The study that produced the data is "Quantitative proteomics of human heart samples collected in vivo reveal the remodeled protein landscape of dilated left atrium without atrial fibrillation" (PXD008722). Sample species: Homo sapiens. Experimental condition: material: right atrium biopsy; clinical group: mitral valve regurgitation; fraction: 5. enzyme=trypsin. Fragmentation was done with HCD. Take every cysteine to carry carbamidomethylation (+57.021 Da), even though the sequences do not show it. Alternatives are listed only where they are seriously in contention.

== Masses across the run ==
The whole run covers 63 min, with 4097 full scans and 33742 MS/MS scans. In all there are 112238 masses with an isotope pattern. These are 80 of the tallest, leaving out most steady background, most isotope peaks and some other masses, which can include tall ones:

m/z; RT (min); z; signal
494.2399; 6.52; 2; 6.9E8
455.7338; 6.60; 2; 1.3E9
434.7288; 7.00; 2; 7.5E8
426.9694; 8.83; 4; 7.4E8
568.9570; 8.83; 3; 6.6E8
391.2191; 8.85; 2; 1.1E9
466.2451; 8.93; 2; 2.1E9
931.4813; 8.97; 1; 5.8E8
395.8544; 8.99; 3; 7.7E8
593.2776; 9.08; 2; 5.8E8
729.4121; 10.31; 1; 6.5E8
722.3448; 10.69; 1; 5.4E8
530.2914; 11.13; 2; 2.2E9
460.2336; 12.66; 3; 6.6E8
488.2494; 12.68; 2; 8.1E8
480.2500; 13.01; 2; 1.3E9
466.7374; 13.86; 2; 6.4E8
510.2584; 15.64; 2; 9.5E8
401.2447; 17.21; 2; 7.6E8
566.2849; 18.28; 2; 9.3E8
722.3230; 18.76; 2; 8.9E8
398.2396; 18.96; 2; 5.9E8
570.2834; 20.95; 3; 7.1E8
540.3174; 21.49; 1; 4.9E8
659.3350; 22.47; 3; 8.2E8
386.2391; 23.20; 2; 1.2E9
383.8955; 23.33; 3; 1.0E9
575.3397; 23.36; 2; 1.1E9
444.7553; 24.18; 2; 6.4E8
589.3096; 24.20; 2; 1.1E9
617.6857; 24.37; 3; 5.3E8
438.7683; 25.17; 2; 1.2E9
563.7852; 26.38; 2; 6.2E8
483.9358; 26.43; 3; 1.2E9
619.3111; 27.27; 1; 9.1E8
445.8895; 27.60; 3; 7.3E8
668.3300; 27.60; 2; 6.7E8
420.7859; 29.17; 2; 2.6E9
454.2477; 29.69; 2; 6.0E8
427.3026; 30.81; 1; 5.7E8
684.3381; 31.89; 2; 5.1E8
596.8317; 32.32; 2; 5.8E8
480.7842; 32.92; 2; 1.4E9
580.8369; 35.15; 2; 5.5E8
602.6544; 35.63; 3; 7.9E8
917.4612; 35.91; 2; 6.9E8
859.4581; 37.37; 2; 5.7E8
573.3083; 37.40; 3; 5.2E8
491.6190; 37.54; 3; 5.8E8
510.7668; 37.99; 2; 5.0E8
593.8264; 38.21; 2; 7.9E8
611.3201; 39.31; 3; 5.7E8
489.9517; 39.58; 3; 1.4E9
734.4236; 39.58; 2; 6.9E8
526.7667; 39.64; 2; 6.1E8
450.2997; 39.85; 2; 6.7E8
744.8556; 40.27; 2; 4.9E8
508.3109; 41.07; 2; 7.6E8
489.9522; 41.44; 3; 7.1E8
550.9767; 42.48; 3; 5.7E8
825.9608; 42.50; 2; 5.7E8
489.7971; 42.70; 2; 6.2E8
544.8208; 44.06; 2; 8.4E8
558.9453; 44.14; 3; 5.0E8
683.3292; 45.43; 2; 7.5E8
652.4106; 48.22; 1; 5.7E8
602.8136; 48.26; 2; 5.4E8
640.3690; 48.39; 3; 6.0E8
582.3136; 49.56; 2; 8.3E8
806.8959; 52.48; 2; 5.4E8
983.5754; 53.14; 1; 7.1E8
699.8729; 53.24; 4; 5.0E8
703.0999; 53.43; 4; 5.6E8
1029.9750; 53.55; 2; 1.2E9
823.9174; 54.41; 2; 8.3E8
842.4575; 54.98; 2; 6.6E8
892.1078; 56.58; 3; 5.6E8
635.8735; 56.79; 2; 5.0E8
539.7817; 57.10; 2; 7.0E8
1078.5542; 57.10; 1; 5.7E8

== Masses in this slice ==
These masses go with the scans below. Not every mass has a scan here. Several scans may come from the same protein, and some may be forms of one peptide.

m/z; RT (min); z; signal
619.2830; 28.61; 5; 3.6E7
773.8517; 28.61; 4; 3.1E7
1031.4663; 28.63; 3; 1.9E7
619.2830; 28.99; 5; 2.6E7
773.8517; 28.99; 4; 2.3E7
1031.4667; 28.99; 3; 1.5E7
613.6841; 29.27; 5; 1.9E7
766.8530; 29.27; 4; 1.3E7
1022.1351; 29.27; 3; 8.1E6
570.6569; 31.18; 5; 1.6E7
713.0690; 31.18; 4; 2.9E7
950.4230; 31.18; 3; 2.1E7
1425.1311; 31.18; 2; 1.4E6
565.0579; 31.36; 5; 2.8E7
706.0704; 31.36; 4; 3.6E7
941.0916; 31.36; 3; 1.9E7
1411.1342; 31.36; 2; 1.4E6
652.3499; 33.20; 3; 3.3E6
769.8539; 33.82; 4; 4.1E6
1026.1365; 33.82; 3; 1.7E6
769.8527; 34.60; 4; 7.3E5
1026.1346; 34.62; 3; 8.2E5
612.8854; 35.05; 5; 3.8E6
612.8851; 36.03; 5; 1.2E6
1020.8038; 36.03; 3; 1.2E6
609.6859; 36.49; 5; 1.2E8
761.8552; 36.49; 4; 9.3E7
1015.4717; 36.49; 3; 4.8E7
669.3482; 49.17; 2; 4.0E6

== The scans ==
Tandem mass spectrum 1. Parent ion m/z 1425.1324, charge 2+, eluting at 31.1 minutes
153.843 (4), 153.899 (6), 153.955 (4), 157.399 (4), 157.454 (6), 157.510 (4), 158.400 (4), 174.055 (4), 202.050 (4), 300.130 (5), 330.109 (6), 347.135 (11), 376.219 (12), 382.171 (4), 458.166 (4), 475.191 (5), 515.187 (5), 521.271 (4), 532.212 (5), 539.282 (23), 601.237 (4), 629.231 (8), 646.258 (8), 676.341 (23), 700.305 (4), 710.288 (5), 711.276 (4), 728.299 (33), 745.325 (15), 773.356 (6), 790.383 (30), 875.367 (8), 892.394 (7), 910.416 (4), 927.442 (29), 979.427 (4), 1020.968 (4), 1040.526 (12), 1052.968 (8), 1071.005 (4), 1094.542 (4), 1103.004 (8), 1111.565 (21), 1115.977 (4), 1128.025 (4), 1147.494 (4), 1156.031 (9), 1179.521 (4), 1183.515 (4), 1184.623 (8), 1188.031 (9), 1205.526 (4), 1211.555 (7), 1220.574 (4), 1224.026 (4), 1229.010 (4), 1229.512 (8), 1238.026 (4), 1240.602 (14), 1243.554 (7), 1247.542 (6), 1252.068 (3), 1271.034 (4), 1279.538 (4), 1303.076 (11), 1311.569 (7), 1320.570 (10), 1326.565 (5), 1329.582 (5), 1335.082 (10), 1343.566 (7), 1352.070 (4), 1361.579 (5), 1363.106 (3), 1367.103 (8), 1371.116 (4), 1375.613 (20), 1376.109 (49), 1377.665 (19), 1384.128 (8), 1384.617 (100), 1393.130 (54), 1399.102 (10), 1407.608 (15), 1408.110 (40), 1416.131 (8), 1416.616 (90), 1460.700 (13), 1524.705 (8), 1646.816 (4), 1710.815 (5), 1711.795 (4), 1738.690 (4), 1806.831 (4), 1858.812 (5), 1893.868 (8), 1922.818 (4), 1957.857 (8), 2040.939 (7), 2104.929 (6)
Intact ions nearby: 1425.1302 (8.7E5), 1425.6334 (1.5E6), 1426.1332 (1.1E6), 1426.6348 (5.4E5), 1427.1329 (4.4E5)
Fragment assignments: 376.22 y3, 539.28 y4, 676.34 y5, 790.38 y6, 927.44 y7, 1040.53 y8, 1111.57 y9, 1240.60 y10, 1377.67 y11, 1524.71 y12, 1710.82 y14, 1957.86 y16, 2104.93 y17, 1052.97 y17^2, 1188.03 y20^2, 1252.07 y21^2, 347.14 b2, 475.19 b3, 532.21 b4, 646.26 b5, 745.33 b6, 892.39 b7, 979.43 b8, 1738.69 b14, 1922.82 b16, 1352.07 b22^2, 521.27 y4-H2O, 773.36 y6-NH3, 910.42 y7-NH3, 1094.54 y9-NH3, 1460.70 y12-CH4SO, 1806.83 y15-CH4SO, 1893.87 y16-CH4SO, 2040.94 y17-CH4SO, 1020.97 y17-CH4SO^2, 1156.03 y20-CH4SO^2, 1179.52 y20-NH3^2, 1243.55 y21-NH3^2, 330.11 b2-NH3, 458.17 b3-NH3, 515.19 b4-NH3, 629.23 b5-NH3, 728.30 b6-NH3, 875.37 b7-NH3, 1858.81 b16-CH4SO, 1229.01 b20-NH3^2, 1279.54 b21-NH3^2, 1343.57 b22-NH3^2, 1393.13 p-CH4SO^2, 1416.13 p-H2O^2, 1416.62 p-NH3^2, 300.13 int. QGN, 1229.51 b20-NH3^2+i
Matches:
- W(diox)QQGNVFSCSVM(ox)HEALHNHYTQK, strong, 90%

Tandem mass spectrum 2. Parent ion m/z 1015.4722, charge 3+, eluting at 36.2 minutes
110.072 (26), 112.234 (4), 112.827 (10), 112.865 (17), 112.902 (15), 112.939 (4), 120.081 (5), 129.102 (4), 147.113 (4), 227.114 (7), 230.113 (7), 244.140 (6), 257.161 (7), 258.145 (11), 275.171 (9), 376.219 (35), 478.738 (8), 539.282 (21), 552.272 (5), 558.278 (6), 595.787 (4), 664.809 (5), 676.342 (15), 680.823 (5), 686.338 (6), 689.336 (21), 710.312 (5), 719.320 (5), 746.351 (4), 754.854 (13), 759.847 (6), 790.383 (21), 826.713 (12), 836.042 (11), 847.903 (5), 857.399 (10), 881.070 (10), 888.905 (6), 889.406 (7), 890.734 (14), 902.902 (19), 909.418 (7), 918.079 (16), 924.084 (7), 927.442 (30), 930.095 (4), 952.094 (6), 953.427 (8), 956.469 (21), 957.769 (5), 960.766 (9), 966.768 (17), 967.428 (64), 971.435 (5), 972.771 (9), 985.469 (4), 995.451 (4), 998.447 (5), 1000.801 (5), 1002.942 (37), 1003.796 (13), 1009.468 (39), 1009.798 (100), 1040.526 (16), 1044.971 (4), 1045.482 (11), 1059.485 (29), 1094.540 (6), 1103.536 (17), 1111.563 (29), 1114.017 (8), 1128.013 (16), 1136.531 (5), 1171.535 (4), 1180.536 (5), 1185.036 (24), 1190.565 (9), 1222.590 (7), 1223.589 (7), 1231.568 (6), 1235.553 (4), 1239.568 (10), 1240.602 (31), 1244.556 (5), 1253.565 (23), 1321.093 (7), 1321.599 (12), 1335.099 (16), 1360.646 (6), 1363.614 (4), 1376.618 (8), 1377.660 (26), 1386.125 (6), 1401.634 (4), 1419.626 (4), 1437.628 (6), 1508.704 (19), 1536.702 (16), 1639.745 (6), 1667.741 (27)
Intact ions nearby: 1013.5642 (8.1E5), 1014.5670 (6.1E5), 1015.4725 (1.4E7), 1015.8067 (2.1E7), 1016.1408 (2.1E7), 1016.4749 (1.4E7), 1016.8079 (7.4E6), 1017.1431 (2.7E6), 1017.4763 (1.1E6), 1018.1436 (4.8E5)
Against scan 1, this peptide measures about 195.14 Da heavier. The peaks in common include that scan's y4, y5, y6, y7, y8, y9, y10 and y11.
Fragment assignments: 147.11 y1, 275.17 y2, 376.22 y3, 539.28 y4, 676.34 y5, 790.38 y6, 927.44 y7, 1040.53 y8, 1111.56 y9, 1240.60 y10, 1377.66 y11, 689.34 y11^2, 1508.70 y12, 754.85 y12^2, 847.90 y14^2, 971.44 y16^2, 1044.97 y17^2, 244.14 b2, 558.28 b4, 686.34 b5, 857.40 b7, 956.47 b8, 478.74 b8^2, 1103.54 b9, 552.27 b9^2, 1190.57 b10, 595.79 b10^2, 1437.63 b12, 719.32 b12^2, 1536.70 b13, 1667.74 b14, 902.90 b15^2, 967.43 b16^2, 1002.94 b17^2, 1059.49 b18^2, 1128.01 b19^2, 1185.04 b20^2, 1253.57 b21^2, 1335.10 b22^2, 129.10 y1-H2O, 257.16 y2-H2O, 258.15 y2-NH3, 1094.54 y9-NH3, 1222.59 y10-H2O, 1223.59 y10-NH3, 1360.65 y11-NH3, 680.82 y11-NH3^2, 1171.54 y20-NH3^2, 1235.55 y21-NH3^2, 227.11 b2-NH3, 1419.63 b12-H2O, 710.31 b12-H2O^2, 759.85 b13-H2O^2, 1244.56 b21-H2O^2, 1376.62 b23-H2O^2, 1639.75 a14, 1009.47 p-H2O^3, 1009.80 p-NH3^3, 230.11 int. TQ, 110.07 immonium H, 120.08 immonium F
Matches:
- SRWQQGNVFSCSVMHEALHNHYTQK, very strong, 99%

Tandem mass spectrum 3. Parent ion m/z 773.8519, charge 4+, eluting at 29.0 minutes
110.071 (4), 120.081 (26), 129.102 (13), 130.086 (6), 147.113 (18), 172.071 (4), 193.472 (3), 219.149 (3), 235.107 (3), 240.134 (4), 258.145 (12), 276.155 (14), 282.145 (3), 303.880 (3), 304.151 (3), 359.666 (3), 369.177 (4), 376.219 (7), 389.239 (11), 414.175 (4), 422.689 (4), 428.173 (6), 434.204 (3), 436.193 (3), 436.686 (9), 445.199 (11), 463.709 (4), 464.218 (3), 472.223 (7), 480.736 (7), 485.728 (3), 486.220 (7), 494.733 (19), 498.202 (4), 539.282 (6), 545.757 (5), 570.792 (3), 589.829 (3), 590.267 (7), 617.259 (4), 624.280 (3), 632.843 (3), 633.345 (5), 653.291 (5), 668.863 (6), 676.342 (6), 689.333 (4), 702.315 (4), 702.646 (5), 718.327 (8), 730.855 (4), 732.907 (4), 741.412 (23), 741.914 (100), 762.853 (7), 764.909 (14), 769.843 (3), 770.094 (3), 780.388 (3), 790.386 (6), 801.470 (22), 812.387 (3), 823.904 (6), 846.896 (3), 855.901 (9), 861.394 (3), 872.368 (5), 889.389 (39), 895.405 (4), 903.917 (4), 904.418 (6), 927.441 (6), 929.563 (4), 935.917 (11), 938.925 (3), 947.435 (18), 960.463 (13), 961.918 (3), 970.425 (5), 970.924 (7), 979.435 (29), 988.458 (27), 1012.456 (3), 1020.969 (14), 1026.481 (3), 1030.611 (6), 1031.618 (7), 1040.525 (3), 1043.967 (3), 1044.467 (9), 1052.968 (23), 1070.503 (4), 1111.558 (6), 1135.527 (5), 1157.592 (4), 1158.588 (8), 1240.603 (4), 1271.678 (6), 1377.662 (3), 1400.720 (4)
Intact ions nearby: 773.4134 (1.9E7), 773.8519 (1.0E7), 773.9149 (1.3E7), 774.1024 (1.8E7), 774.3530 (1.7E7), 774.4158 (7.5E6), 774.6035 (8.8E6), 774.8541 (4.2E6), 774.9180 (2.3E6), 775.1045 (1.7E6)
Against scan 1, the neutral mass is about 243.13 Da heavier. Recurring here: that scan's y5, y6, y7, y8, y9, y10, y11 and y17^2. Shifted by that mass: that scan's b2 to 590.27 (b4 here), b3 to 718.33 (b5 here), b5 to 889.39 (b7 here), b6 to 988.46 (b8 here), b7 to 1135.53 (b9 here).
Fragment assignments: 147.11 y1, 376.22 y3, 539.28 y4, 676.34 y5, 790.39 y6, 927.44 y7, 1040.53 y8, 1111.56 y9, 1240.60 y10, 1377.66 y11, 689.33 y11^2, 762.85 y12^2, 812.39 y13^2, 855.90 y14^2, 935.92 y15^2, 624.28 y15^3, 979.44 y16^2, 653.29 y16^3, 1052.97 y17^2, 702.32 y17^3, 590.27 b4, 718.33 b5, 359.67 b5^2, 889.39 b7, 445.20 b7^2, 988.46 b8, 494.73 b8^2, 1135.53 b9, 129.10 y1-H2O, 130.09 y1-NH3, 258.15 y2-NH3, 730.86 y12-CH4SO^2, 780.39 y13-CH4SO^2, 823.90 y14-CH4SO^2, 846.90 y14-H2O^2, 903.92 y15-CH4SO^2, 947.44 y16-CH4SO^2, 970.43 y16-H2O^2, 970.92 y16-NH3^2, 1020.97 y17-CH4SO^2, 1043.97 y17-H2O^2, 872.37 b7-NH3, 436.19 b7-H2O^2, 436.69 b7-NH3^2, 485.73 b8-H2O^2, 486.22 b8-NH3^2, 861.39 a7, 960.46 a8, 172.07 int. GN, 235.11 int. FS, 110.07 immonium H, 120.08 immonium F, 702.65 y17^3+i, 904.42 y15-CH4SO^2+i
Matches:
- SRW(diox)QQGNVFSCSVM(ox)HEALHNHYTQK, strong, 85%
- anything else, very weak, 15%

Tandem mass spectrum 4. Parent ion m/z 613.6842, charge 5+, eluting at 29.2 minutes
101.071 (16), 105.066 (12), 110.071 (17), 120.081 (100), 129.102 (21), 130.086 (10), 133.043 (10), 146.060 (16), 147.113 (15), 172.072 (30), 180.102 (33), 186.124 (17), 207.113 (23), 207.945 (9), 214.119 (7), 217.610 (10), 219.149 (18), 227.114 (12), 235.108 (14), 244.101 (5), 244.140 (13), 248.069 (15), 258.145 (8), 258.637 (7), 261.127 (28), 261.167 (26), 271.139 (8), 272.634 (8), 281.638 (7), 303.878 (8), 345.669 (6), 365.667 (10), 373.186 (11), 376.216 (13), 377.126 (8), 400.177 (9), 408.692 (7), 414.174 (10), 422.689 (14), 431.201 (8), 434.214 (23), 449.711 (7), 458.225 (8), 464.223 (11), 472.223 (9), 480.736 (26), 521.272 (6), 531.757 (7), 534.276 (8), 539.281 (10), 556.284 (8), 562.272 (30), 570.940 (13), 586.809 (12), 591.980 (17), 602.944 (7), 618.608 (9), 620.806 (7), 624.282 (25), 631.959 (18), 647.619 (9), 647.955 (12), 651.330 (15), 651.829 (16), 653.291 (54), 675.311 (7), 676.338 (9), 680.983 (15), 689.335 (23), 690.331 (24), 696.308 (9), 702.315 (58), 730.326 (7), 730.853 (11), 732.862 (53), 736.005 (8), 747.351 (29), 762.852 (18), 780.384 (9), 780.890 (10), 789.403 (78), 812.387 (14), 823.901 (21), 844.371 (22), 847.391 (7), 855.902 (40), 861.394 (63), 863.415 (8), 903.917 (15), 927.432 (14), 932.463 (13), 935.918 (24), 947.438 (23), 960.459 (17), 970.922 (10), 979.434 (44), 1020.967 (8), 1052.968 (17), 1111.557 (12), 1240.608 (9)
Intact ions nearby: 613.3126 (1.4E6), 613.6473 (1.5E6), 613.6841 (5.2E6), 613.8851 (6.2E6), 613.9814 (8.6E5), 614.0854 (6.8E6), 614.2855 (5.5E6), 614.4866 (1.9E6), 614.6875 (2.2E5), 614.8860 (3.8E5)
Compared with scan 2, the neutral mass is about 19.99 Da heavier. Recurring here: that scan's b2, y1, y3, y4, y5, y9, y10 and y11^2.
Fragment assignments: 147.11 y1, 376.22 y3, 539.28 y4, 676.34 y5, 464.22 y7^2, 1111.56 y9, 556.28 y9^2, 1240.61 y10, 620.81 y10^2, 689.34 y11^2, 762.85 y12^2, 812.39 y13^2, 855.90 y14^2, 570.94 y14^3, 935.92 y15^2, 624.28 y15^3, 979.43 y16^2, 653.29 y16^3, 1052.97 y17^2, 702.32 y17^3, 244.14 b2, 434.21 b3, 217.61 b3^2, 562.27 b4, 281.64 b4^2, 690.33 b5, 345.67 b5^2, 747.35 b6, 861.39 b7, 431.20 b7^2, 960.46 b8, 480.74 b8^2, 844.37 b14^2, 129.10 y1-H2O, 130.09 y1-NH3, 258.15 y2-NH3, 180.10 y3-NH3^2, 521.27 y4-H2O, 730.85 y12-CH4SO^2, 780.38 y13-CH4SO^2, 823.90 y14-CH4SO^2, 847.39 y14-NH3^2, 903.92 y15-CH4SO^2, 947.44 y16-CH4SO^2, 970.92 y16-NH3^2, 1020.97 y17-CH4SO^2, 227.11 b2-NH3, 272.63 b4-H2O^2, 730.33 b6-NH3, 365.67 b6-NH3^2, 422.69 b7-NH3^2, 472.22 b8-NH3^2, 534.28 a4, 932.46 a8, 172.07 int. GN, 186.12 int. NV-CO, 207.11 int. FS-CO, 214.12 int. NV, 235.11 int. FS, 248.07 int. SC, 271.14 int. GNV, 101.07 immonium Q, 110.07 immonium H, 120.08 immonium F, 133.04 immonium C(cam), 780.89 y13-CH4SO^2+i
Matches:
- SRW(kyn)QQGNVFSCSVM(ox)HEALHNHYTQK, strong, 90%

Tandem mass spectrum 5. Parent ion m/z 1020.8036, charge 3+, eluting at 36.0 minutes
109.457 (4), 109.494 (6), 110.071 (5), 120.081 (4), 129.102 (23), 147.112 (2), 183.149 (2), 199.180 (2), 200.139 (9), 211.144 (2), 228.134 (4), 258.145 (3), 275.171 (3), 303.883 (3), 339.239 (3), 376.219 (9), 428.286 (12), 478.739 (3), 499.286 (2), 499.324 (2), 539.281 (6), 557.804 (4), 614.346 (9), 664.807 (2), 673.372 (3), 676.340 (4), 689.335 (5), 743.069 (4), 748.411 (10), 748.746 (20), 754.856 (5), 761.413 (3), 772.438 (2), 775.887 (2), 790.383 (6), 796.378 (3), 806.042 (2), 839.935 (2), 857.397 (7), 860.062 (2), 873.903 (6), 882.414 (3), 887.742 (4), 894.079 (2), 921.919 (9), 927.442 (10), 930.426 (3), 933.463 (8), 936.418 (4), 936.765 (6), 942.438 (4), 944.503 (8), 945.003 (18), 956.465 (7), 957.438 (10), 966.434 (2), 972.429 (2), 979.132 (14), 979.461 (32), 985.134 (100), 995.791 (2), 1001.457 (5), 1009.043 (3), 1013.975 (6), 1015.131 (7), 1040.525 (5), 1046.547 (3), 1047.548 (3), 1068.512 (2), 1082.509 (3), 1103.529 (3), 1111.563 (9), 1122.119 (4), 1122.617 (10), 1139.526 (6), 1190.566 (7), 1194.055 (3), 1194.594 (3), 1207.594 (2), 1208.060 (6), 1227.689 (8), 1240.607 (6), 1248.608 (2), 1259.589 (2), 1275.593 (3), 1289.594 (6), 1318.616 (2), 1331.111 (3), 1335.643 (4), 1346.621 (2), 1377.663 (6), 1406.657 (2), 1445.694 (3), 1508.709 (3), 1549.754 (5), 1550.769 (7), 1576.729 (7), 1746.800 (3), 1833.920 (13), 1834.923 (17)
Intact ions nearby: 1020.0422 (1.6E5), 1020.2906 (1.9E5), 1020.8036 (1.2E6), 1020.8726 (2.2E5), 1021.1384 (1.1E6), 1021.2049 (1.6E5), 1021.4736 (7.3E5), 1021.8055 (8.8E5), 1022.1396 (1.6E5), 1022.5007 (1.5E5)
Relative to scan 4, the neutral mass is about 4.00 Da lighter. Recurring here: scan 4's y1, y3, y4, y5, y9, y10 and y11^2. Moved by the same mass, divided by the ion's charge: that scan's b7 to 857.40, b8 to 956.47, b8^2 to 478.74.
Fragment assignments: 147.11 y1, 275.17 y2, 376.22 y3, 539.28 y4, 676.34 y5, 790.38 y6, 927.44 y7, 1040.53 y8, 1111.56 y9, 1240.61 y10, 1377.66 y11, 689.34 y11^2, 857.40 b7, 956.47 b8, 478.74 b8^2, 1103.53 b9, 1190.57 b10, 129.10 y1-H2O, 258.15 y2-NH3, 1015.13 p-NH3^3, 110.07 immonium H, 120.08 immonium F
Matches:
- SRWQQGNVFSCSVM(ox)HEALHNHYTQK, very strong, 99%

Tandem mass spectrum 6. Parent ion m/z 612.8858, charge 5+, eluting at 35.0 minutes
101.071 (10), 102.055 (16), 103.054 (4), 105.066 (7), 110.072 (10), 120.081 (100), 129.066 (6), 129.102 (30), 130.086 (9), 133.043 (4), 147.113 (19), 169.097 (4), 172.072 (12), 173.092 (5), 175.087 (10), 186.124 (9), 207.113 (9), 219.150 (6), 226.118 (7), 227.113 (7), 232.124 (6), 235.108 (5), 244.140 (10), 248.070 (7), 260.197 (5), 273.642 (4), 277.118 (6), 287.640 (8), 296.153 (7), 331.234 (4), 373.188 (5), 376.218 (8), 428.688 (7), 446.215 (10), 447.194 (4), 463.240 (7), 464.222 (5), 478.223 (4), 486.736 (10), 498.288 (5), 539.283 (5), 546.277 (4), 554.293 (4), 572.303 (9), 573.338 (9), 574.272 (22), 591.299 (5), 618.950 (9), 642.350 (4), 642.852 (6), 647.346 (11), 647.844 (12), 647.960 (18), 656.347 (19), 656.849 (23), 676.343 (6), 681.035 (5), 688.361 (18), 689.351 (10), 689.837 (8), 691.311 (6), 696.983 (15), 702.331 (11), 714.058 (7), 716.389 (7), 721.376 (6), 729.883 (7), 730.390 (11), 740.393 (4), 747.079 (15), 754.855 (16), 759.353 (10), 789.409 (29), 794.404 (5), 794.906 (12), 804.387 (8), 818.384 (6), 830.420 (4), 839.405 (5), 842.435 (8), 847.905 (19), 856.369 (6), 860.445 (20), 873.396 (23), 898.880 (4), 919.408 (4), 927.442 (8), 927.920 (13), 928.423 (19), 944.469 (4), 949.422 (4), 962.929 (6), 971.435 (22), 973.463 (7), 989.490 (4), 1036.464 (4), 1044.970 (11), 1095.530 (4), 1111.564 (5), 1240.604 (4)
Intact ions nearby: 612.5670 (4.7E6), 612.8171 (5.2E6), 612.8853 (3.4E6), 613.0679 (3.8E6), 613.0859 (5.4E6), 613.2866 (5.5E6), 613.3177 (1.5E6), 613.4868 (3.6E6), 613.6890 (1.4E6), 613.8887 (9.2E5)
The same neutral mass as scan 5, at another charge. A modification may sit on another residue here, which would move the fragments between the two sites. The peaks in common include scan 5's y1, y3, y4, y5, y7, y9 and y10.
Fragment assignments: 147.11 y1, 376.22 y3, 539.28 y4, 676.34 y5, 226.12 y5^3, 927.44 y7, 464.22 y7^2, 1111.56 y9, 1240.60 y10, 754.86 y12^2, 804.39 y13^2, 847.91 y14^2, 927.92 y15^2, 618.95 y15^3, 971.44 y16^2, 647.96 y16^3, 1044.97 y17^2, 696.98 y17^3, 244.14 b2, 446.22 b3, 574.27 b4, 287.64 b4^2, 702.33 b5, 759.35 b6, 873.40 b7, 486.74 b8^2, 129.10 y1-H2O, 130.09 y1-NH3, 919.41 y15-NH3^2, 962.93 y16-NH3^2, 1036.46 y17-NH3^2, 227.11 b2-NH3, 856.37 b7-NH3, 428.69 b7-NH3^2, 478.22 b8-NH3^2, 546.28 a4, 172.07 int. GN, 207.11 int. FS-CO, 235.11 int. FS, 248.07 int. SC, 101.07 immonium Q, 102.06 immonium E, 110.07 immonium H, 120.08 immonium F, 133.04 immonium C(cam), 928.42 y15^2+i
Matches:
- SRW(ox)QQGNVFSCSVMHEALHNHYTQK, strong, 90%

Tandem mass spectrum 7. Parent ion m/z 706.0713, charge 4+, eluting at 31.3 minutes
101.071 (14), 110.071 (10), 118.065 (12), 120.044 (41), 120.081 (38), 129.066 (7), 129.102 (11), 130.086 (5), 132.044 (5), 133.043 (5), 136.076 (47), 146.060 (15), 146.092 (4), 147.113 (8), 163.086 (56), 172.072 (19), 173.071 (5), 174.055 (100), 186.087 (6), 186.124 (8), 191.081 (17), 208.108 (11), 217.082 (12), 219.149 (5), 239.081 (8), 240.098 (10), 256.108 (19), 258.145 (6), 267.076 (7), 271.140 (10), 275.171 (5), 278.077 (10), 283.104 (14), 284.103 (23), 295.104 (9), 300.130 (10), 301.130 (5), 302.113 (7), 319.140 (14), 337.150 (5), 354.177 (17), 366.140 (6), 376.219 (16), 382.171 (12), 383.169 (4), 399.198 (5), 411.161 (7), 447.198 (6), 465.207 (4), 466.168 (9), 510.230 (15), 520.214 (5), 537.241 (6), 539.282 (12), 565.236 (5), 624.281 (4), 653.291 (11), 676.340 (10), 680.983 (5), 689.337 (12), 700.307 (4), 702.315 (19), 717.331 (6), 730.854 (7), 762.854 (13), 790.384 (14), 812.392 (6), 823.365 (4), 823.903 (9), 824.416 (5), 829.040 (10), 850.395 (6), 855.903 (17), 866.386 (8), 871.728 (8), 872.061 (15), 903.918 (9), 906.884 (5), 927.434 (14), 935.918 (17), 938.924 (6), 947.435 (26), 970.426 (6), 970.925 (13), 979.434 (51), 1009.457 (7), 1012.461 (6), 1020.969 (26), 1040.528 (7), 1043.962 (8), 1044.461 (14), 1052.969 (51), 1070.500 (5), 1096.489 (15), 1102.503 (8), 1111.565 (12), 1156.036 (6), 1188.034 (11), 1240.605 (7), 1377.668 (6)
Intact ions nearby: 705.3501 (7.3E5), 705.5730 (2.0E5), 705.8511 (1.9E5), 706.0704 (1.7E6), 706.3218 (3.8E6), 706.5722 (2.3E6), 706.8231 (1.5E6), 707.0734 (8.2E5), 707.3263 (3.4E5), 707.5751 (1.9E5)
Compared with scan 4, the neutral mass is about 243.13 Da lighter. The peaks in common include scan 4's y13^2, y14^2, y15^2, y15^3, y16^2, y16^3, y17^2 and y17^3. Shifted by that mass: that scan's b4 to 319.14 (b2 here), b5 to 447.20 (b3 here), b8 to 717.33 (b6 here).
Fragment assignments: 147.11 y1, 275.17 y2, 376.22 y3, 539.28 y4, 676.34 y5, 790.38 y6, 927.43 y7, 1040.53 y8, 1111.57 y9, 1240.61 y10, 1377.67 y11, 689.34 y11^2, 762.85 y12^2, 812.39 y13^2, 855.90 y14^2, 935.92 y15^2, 624.28 y15^3, 979.43 y16^2, 653.29 y16^3, 1052.97 y17^2, 702.32 y17^3, 1102.50 y18^2, 1188.03 y20^2, 319.14 b2, 447.20 b3, 717.33 b6, 129.10 y1-H2O, 130.09 y1-NH3, 258.15 y2-NH3, 730.85 y12-CH4SO^2, 823.90 y14-CH4SO^2, 903.92 y15-CH4SO^2, 947.44 y16-CH4SO^2, 970.43 y16-H2O^2, 970.93 y16-NH3^2, 1020.97 y17-CH4SO^2, 1043.96 y17-H2O^2, 1044.46 y17-NH3^2, 1070.50 y18-CH4SO^2, 1156.04 y20-CH4SO^2, 301.13 b2-H2O, 302.11 b2-NH3, 700.31 b6-NH3, 163.09 a1, 172.07 int. GN, 186.09 int. QG, 271.14 int. GNV, 300.13 int. QGN, 399.20 int. QGNV, 101.07 immonium Q, 110.07 immonium H, 120.08 immonium F, 133.04 immonium C(cam), 136.08 immonium Y
Matches:
- W(kyn)QQGNVFSCSVM(ox)HEALHNHYTQK, strong, 90%

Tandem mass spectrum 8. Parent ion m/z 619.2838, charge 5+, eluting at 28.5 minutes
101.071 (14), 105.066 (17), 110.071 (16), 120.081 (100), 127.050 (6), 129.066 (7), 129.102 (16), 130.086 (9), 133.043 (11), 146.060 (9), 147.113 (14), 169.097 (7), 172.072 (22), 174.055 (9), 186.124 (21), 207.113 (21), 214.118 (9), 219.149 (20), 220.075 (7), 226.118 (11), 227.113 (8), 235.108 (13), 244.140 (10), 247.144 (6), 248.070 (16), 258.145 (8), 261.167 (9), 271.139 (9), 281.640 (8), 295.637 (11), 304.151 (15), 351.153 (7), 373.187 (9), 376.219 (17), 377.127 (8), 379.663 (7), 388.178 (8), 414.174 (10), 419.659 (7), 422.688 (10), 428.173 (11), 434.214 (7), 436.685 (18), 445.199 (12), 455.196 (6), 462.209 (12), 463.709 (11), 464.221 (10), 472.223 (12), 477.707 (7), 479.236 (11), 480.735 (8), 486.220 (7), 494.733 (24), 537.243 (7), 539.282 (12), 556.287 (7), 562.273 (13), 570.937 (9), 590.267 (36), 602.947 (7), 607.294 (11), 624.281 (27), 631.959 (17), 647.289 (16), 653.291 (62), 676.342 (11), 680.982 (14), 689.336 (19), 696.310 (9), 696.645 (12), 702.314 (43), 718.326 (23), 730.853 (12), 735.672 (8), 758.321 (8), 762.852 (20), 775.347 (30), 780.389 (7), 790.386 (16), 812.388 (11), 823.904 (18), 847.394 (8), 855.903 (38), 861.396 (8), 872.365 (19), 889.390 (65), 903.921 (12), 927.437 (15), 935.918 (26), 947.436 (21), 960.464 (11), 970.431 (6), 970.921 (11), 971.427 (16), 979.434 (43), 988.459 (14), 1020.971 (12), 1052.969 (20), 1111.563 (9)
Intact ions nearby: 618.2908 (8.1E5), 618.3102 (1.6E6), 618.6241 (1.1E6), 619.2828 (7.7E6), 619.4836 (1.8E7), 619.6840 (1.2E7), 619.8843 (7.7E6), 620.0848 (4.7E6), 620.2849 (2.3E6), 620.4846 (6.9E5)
The same neutral mass as scan 3, in a different charge state. The peaks in common include scan 3's y13^2, y14^2, y15^2, y15^3, y16^2, y16^3, y17^2 and y17^3.
Fragment assignments: 147.11 y1, 376.22 y3, 539.28 y4, 676.34 y5, 226.12 y5^3, 790.39 y6, 927.44 y7, 464.22 y7^2, 1111.56 y9, 556.29 y9^2, 689.34 y11^2, 762.85 y12^2, 812.39 y13^2, 855.90 y14^2, 570.94 y14^3, 935.92 y15^2, 624.28 y15^3, 979.43 y16^2, 653.29 y16^3, 1052.97 y17^2, 702.31 y17^3, 244.14 b2, 462.21 b3, 590.27 b4, 295.64 b4^2, 718.33 b5, 775.35 b6, 388.18 b6^2, 889.39 b7, 445.20 b7^2, 988.46 b8, 494.73 b8^2, 129.10 y1-H2O, 130.09 y1-NH3, 258.15 y2-NH3, 730.85 y12-CH4SO^2, 780.39 y13-CH4SO^2, 823.90 y14-CH4SO^2, 847.39 y14-NH3^2, 903.92 y15-CH4SO^2, 947.44 y16-CH4SO^2, 970.92 y16-NH3^2, 1020.97 y17-CH4SO^2, 227.11 b2-NH3, 351.15 b5-NH3^2, 758.32 b6-NH3, 379.66 b6-NH3^2, 872.37 b7-NH3, 436.69 b7-NH3^2, 971.43 b8-NH3, 486.22 b8-NH3^2, 434.21 a3, 562.27 a4, 861.40 a7, 960.46 a8, 172.07 int. GN, 186.12 int. NV-CO, 207.11 int. FS-CO, 214.12 int. NV, 219.15 int. VF-CO, 220.08 int. SC-CO, 235.11 int. FS, 247.14 int. VF, 248.07 int. SC, 271.14 int. GNV, 101.07 immonium Q, 110.07 immonium H, 120.08 immonium F, 133.04 immonium C(cam)
Matches:
- SRW(diox)QQGNVFSCSVM(ox)HEALHNHYTQK, strong, 90%

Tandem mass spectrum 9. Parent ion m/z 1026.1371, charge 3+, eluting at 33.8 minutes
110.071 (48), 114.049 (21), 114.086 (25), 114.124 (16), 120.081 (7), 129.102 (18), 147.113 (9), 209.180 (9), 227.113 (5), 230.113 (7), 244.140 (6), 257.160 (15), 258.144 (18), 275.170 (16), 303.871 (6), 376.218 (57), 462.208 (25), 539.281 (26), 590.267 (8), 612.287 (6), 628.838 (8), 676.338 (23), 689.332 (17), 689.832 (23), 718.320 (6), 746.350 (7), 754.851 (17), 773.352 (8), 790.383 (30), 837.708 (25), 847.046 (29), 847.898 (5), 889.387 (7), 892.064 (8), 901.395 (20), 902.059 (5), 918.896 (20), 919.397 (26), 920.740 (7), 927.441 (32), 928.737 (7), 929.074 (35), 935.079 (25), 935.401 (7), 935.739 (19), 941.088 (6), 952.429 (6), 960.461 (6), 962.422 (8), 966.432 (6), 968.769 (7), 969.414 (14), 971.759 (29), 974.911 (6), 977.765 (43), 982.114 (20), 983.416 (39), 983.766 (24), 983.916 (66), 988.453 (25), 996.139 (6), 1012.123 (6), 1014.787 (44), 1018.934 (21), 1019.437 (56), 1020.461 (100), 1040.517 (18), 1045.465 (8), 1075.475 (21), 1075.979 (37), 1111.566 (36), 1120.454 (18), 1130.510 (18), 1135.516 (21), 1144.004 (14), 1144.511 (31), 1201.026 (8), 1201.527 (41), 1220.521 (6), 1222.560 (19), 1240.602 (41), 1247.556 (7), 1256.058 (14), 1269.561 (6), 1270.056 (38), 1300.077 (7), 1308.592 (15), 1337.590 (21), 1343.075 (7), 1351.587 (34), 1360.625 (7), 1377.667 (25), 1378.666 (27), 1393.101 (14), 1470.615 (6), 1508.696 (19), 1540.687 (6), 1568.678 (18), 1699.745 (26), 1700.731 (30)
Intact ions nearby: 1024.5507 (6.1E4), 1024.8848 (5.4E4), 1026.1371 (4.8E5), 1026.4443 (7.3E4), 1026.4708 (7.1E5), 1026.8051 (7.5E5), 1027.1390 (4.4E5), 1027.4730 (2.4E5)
Relative to scan 3, the neutral mass is about 15.99 Da lighter. Recurring here: that scan's y5, y6, y7, y8, y9, y10, y11 and y11^2. Moved by the same mass, divided by the ion's charge: that scan's y12^2 to 754.85, y14^2 to 847.90.
Fragment assignments: 147.11 y1, 275.17 y2, 376.22 y3, 539.28 y4, 676.34 y5, 790.38 y6, 927.44 y7, 1040.52 y8, 1111.57 y9, 1240.60 y10, 1377.67 y11, 689.33 y11^2, 1508.70 y12, 754.85 y12^2, 847.90 y14^2, 244.14 b2, 462.21 b3, 590.27 b4, 718.32 b5, 889.39 b7, 988.45 b8, 1135.52 b9, 1222.56 b10, 1568.68 b13, 1699.75 b14, 918.90 b15^2, 983.42 b16^2, 1018.93 b17^2, 1075.48 b18^2, 1144.00 b19^2, 1201.03 b20^2, 1269.56 b21^2, 129.10 y1-H2O, 257.16 y2-H2O, 258.14 y2-NH3, 773.35 y6-NH3, 612.29 y10-NH3^2, 1360.63 y11-NH3, 746.35 y12-NH3^2, 919.40 y15-NH3^2, 962.42 y16-H2O^2, 227.11 b2-NH3, 974.91 b16-NH3^2, 1393.10 b23-NH3^2, 960.46 a8, 1540.69 a13, 1020.46 p-NH3^3, 230.11 int. TQ, 110.07 immonium H, 120.08 immonium F, 689.83 y11^2+i, 983.92 b16^2+i, 1075.98 b18^2+i, 1144.51 b19^2+i, 1378.67 y11+i
Matches:
- SRW(diox)QQGNVFSCSVMHEALHNHYTQK, strong, 90%

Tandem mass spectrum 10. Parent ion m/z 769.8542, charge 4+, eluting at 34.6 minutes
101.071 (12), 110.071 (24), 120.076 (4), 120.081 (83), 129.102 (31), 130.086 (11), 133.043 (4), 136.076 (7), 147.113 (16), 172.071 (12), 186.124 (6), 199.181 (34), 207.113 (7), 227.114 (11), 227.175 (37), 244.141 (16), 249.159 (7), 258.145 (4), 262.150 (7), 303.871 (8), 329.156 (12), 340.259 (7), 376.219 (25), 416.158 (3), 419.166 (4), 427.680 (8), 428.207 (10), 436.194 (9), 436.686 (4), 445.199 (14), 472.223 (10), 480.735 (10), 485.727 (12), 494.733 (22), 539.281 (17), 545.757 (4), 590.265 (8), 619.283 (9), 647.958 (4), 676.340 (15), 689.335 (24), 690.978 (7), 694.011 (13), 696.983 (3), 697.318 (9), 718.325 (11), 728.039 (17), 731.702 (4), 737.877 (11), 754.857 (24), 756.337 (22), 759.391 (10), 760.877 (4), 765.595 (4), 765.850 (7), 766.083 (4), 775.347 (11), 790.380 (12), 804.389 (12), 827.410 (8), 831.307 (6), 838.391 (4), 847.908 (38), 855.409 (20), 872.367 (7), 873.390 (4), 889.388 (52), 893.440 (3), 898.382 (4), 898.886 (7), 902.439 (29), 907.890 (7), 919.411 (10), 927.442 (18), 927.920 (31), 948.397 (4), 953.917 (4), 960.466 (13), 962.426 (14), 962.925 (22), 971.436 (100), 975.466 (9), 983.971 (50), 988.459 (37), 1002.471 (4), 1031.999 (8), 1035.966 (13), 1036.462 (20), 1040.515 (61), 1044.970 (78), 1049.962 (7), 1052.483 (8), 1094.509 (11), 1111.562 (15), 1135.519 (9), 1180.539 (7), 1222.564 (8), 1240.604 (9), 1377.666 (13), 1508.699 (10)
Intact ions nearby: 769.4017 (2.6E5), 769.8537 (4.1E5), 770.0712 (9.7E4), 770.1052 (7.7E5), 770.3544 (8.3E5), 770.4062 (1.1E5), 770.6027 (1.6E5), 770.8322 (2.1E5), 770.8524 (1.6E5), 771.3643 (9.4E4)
Same neutral mass as scan 9, in a different charge state. Recurring here: scan 9's y7, y9, y10, y11, y11^2, y12, y12^2 and y14^2.
Fragment assignments: 147.11 y1, 376.22 y3, 539.28 y4, 676.34 y5, 790.38 y6, 927.44 y7, 1111.56 y9, 1240.60 y10, 1377.67 y11, 689.34 y11^2, 1508.70 y12, 754.86 y12^2, 804.39 y13^2, 847.91 y14^2, 927.92 y15^2, 971.44 y16^2, 647.96 y16^3, 1044.97 y17^2, 696.98 y17^3, 1094.51 y18^2, 244.14 b2, 590.27 b4, 718.33 b5, 775.35 b6, 889.39 b7, 445.20 b7^2, 988.46 b8, 494.73 b8^2, 1135.52 b9, 1222.56 b10, 129.10 y1-H2O, 130.09 y1-NH3, 258.15 y2-NH3, 919.41 y15-NH3^2, 962.43 y16-H2O^2, 962.93 y16-NH3^2, 1035.97 y17-H2O^2, 1036.46 y17-NH3^2, 227.11 b2-NH3, 872.37 b7-NH3, 436.19 b7-H2O^2, 436.69 b7-NH3^2, 485.73 b8-H2O^2, 960.47 a8, 765.60 p-NH3^4, 172.07 int. GN, 101.07 immonium Q, 110.07 immonium H, 120.08 immonium F, 133.04 immonium C(cam), 136.08 immonium Y, 765.85 p-NH3^4+i
Matches:
- SRW(diox)QQGNVFSCSVMHEALHNHYTQK, strong, 90%

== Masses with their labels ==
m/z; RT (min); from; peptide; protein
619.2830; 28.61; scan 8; SRW(diox)QQGNVFSCSVM(ox)HEALHNHYTQK; Immunoglobulin gamma-1 heavy chain (P0DOX5) (or a close relative)
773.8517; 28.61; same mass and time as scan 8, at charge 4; SRW(diox)QQGNVFSCSVM(ox)HEALHNHYTQK; Immunoglobulin gamma-1 heavy chain (P0DOX5) (or a close relative)
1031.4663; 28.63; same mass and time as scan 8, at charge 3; SRW(diox)QQGNVFSCSVM(ox)HEALHNHYTQK; Immunoglobulin gamma-1 heavy chain (P0DOX5) (or a close relative)
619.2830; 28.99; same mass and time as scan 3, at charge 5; SRW(diox)QQGNVFSCSVM(ox)HEALHNHYTQK; Immunoglobulin gamma-1 heavy chain (P0DOX5) (or a close relative)
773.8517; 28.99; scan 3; SRW(diox)QQGNVFSCSVM(ox)HEALHNHYTQK; Immunoglobulin gamma-1 heavy chain (P0DOX5) (or a close relative)
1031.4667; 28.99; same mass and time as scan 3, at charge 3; SRW(diox)QQGNVFSCSVM(ox)HEALHNHYTQK; Immunoglobulin gamma-1 heavy chain (P0DOX5) (or a close relative)
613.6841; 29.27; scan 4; SRW(kyn)QQGNVFSCSVM(ox)HEALHNHYTQK; Immunoglobulin gamma-1 heavy chain (P0DOX5) (or a close relative)
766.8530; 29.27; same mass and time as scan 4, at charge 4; SRW(kyn)QQGNVFSCSVM(ox)HEALHNHYTQK; Immunoglobulin gamma-1 heavy chain (P0DOX5) (or a close relative)
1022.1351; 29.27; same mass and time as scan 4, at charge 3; SRW(kyn)QQGNVFSCSVM(ox)HEALHNHYTQK; Immunoglobulin gamma-1 heavy chain (P0DOX5) (or a close relative)
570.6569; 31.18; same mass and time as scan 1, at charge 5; W(diox)QQGNVFSCSVM(ox)HEALHNHYTQK; Immunoglobulin gamma-1 heavy chain (P0DOX5) (or a close relative)
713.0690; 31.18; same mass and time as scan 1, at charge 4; W(diox)QQGNVFSCSVM(ox)HEALHNHYTQK; Immunoglobulin gamma-1 heavy chain (P0DOX5) (or a close relative)
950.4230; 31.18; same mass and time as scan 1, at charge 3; W(diox)QQGNVFSCSVM(ox)HEALHNHYTQK; Immunoglobulin gamma-1 heavy chain (P0DOX5) (or a close relative)
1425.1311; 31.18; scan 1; W(diox)QQGNVFSCSVM(ox)HEALHNHYTQK; Immunoglobulin gamma-1 heavy chain (P0DOX5) (or a close relative)
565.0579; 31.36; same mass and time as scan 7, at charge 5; W(kyn)QQGNVFSCSVM(ox)HEALHNHYTQK; Immunoglobulin gamma-1 heavy chain (P0DOX5) (or a close relative)
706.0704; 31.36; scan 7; W(kyn)QQGNVFSCSVM(ox)HEALHNHYTQK; Immunoglobulin gamma-1 heavy chain (P0DOX5) (or a close relative)
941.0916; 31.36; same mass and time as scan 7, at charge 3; W(kyn)QQGNVFSCSVM(ox)HEALHNHYTQK; Immunoglobulin gamma-1 heavy chain (P0DOX5) (or a close relative)
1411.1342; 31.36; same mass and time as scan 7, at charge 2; W(kyn)QQGNVFSCSVM(ox)HEALHNHYTQK; Immunoglobulin gamma-1 heavy chain (P0DOX5) (or a close relative)
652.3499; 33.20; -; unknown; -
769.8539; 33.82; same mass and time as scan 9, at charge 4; SRW(diox)QQGNVFSCSVMHEALHNHYTQK; Immunoglobulin gamma-1 heavy chain (P0DOX5) (or a close relative)
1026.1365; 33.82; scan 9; SRW(diox)QQGNVFSCSVMHEALHNHYTQK; Immunoglobulin gamma-1 heavy chain (P0DOX5) (or a close relative)
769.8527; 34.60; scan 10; SRW(diox)QQGNVFSCSVMHEALHNHYTQK; Immunoglobulin gamma-1 heavy chain (P0DOX5) (or a close relative)
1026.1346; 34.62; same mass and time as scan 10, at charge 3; SRW(diox)QQGNVFSCSVMHEALHNHYTQK; Immunoglobulin gamma-1 heavy chain (P0DOX5) (or a close relative)
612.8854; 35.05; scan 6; SRW(ox)QQGNVFSCSVMHEALHNHYTQK; Immunoglobulin gamma-1 heavy chain (P0DOX5) (or a close relative)
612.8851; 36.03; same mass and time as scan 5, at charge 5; SRWQQGNVFSCSVM(ox)HEALHNHYTQK; Immunoglobulin gamma-1 heavy chain (P0DOX5) (or a close relative)
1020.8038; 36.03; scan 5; SRWQQGNVFSCSVM(ox)HEALHNHYTQK; Immunoglobulin gamma-1 heavy chain (P0DOX5) (or a close relative)
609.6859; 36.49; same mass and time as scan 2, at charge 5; SRWQQGNVFSCSVMHEALHNHYTQK; Immunoglobulin gamma-1 heavy chain (P0DOX5) (or a close relative)
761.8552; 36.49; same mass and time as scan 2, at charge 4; SRWQQGNVFSCSVMHEALHNHYTQK; Immunoglobulin gamma-1 heavy chain (P0DOX5) (or a close relative)
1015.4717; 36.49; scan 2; SRWQQGNVFSCSVMHEALHNHYTQK; Immunoglobulin gamma-1 heavy chain (P0DOX5) (or a close relative)
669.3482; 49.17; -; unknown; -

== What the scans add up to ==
- Scans 1, 2, 3, 4, 5, 6, 7, 8, 9 and 10: 2 peptides of Immunoglobulin gamma-1 heavy chain (P0DOX5). These scans cover residues 417-441 of its 449 residues. Each could also come from a close relative.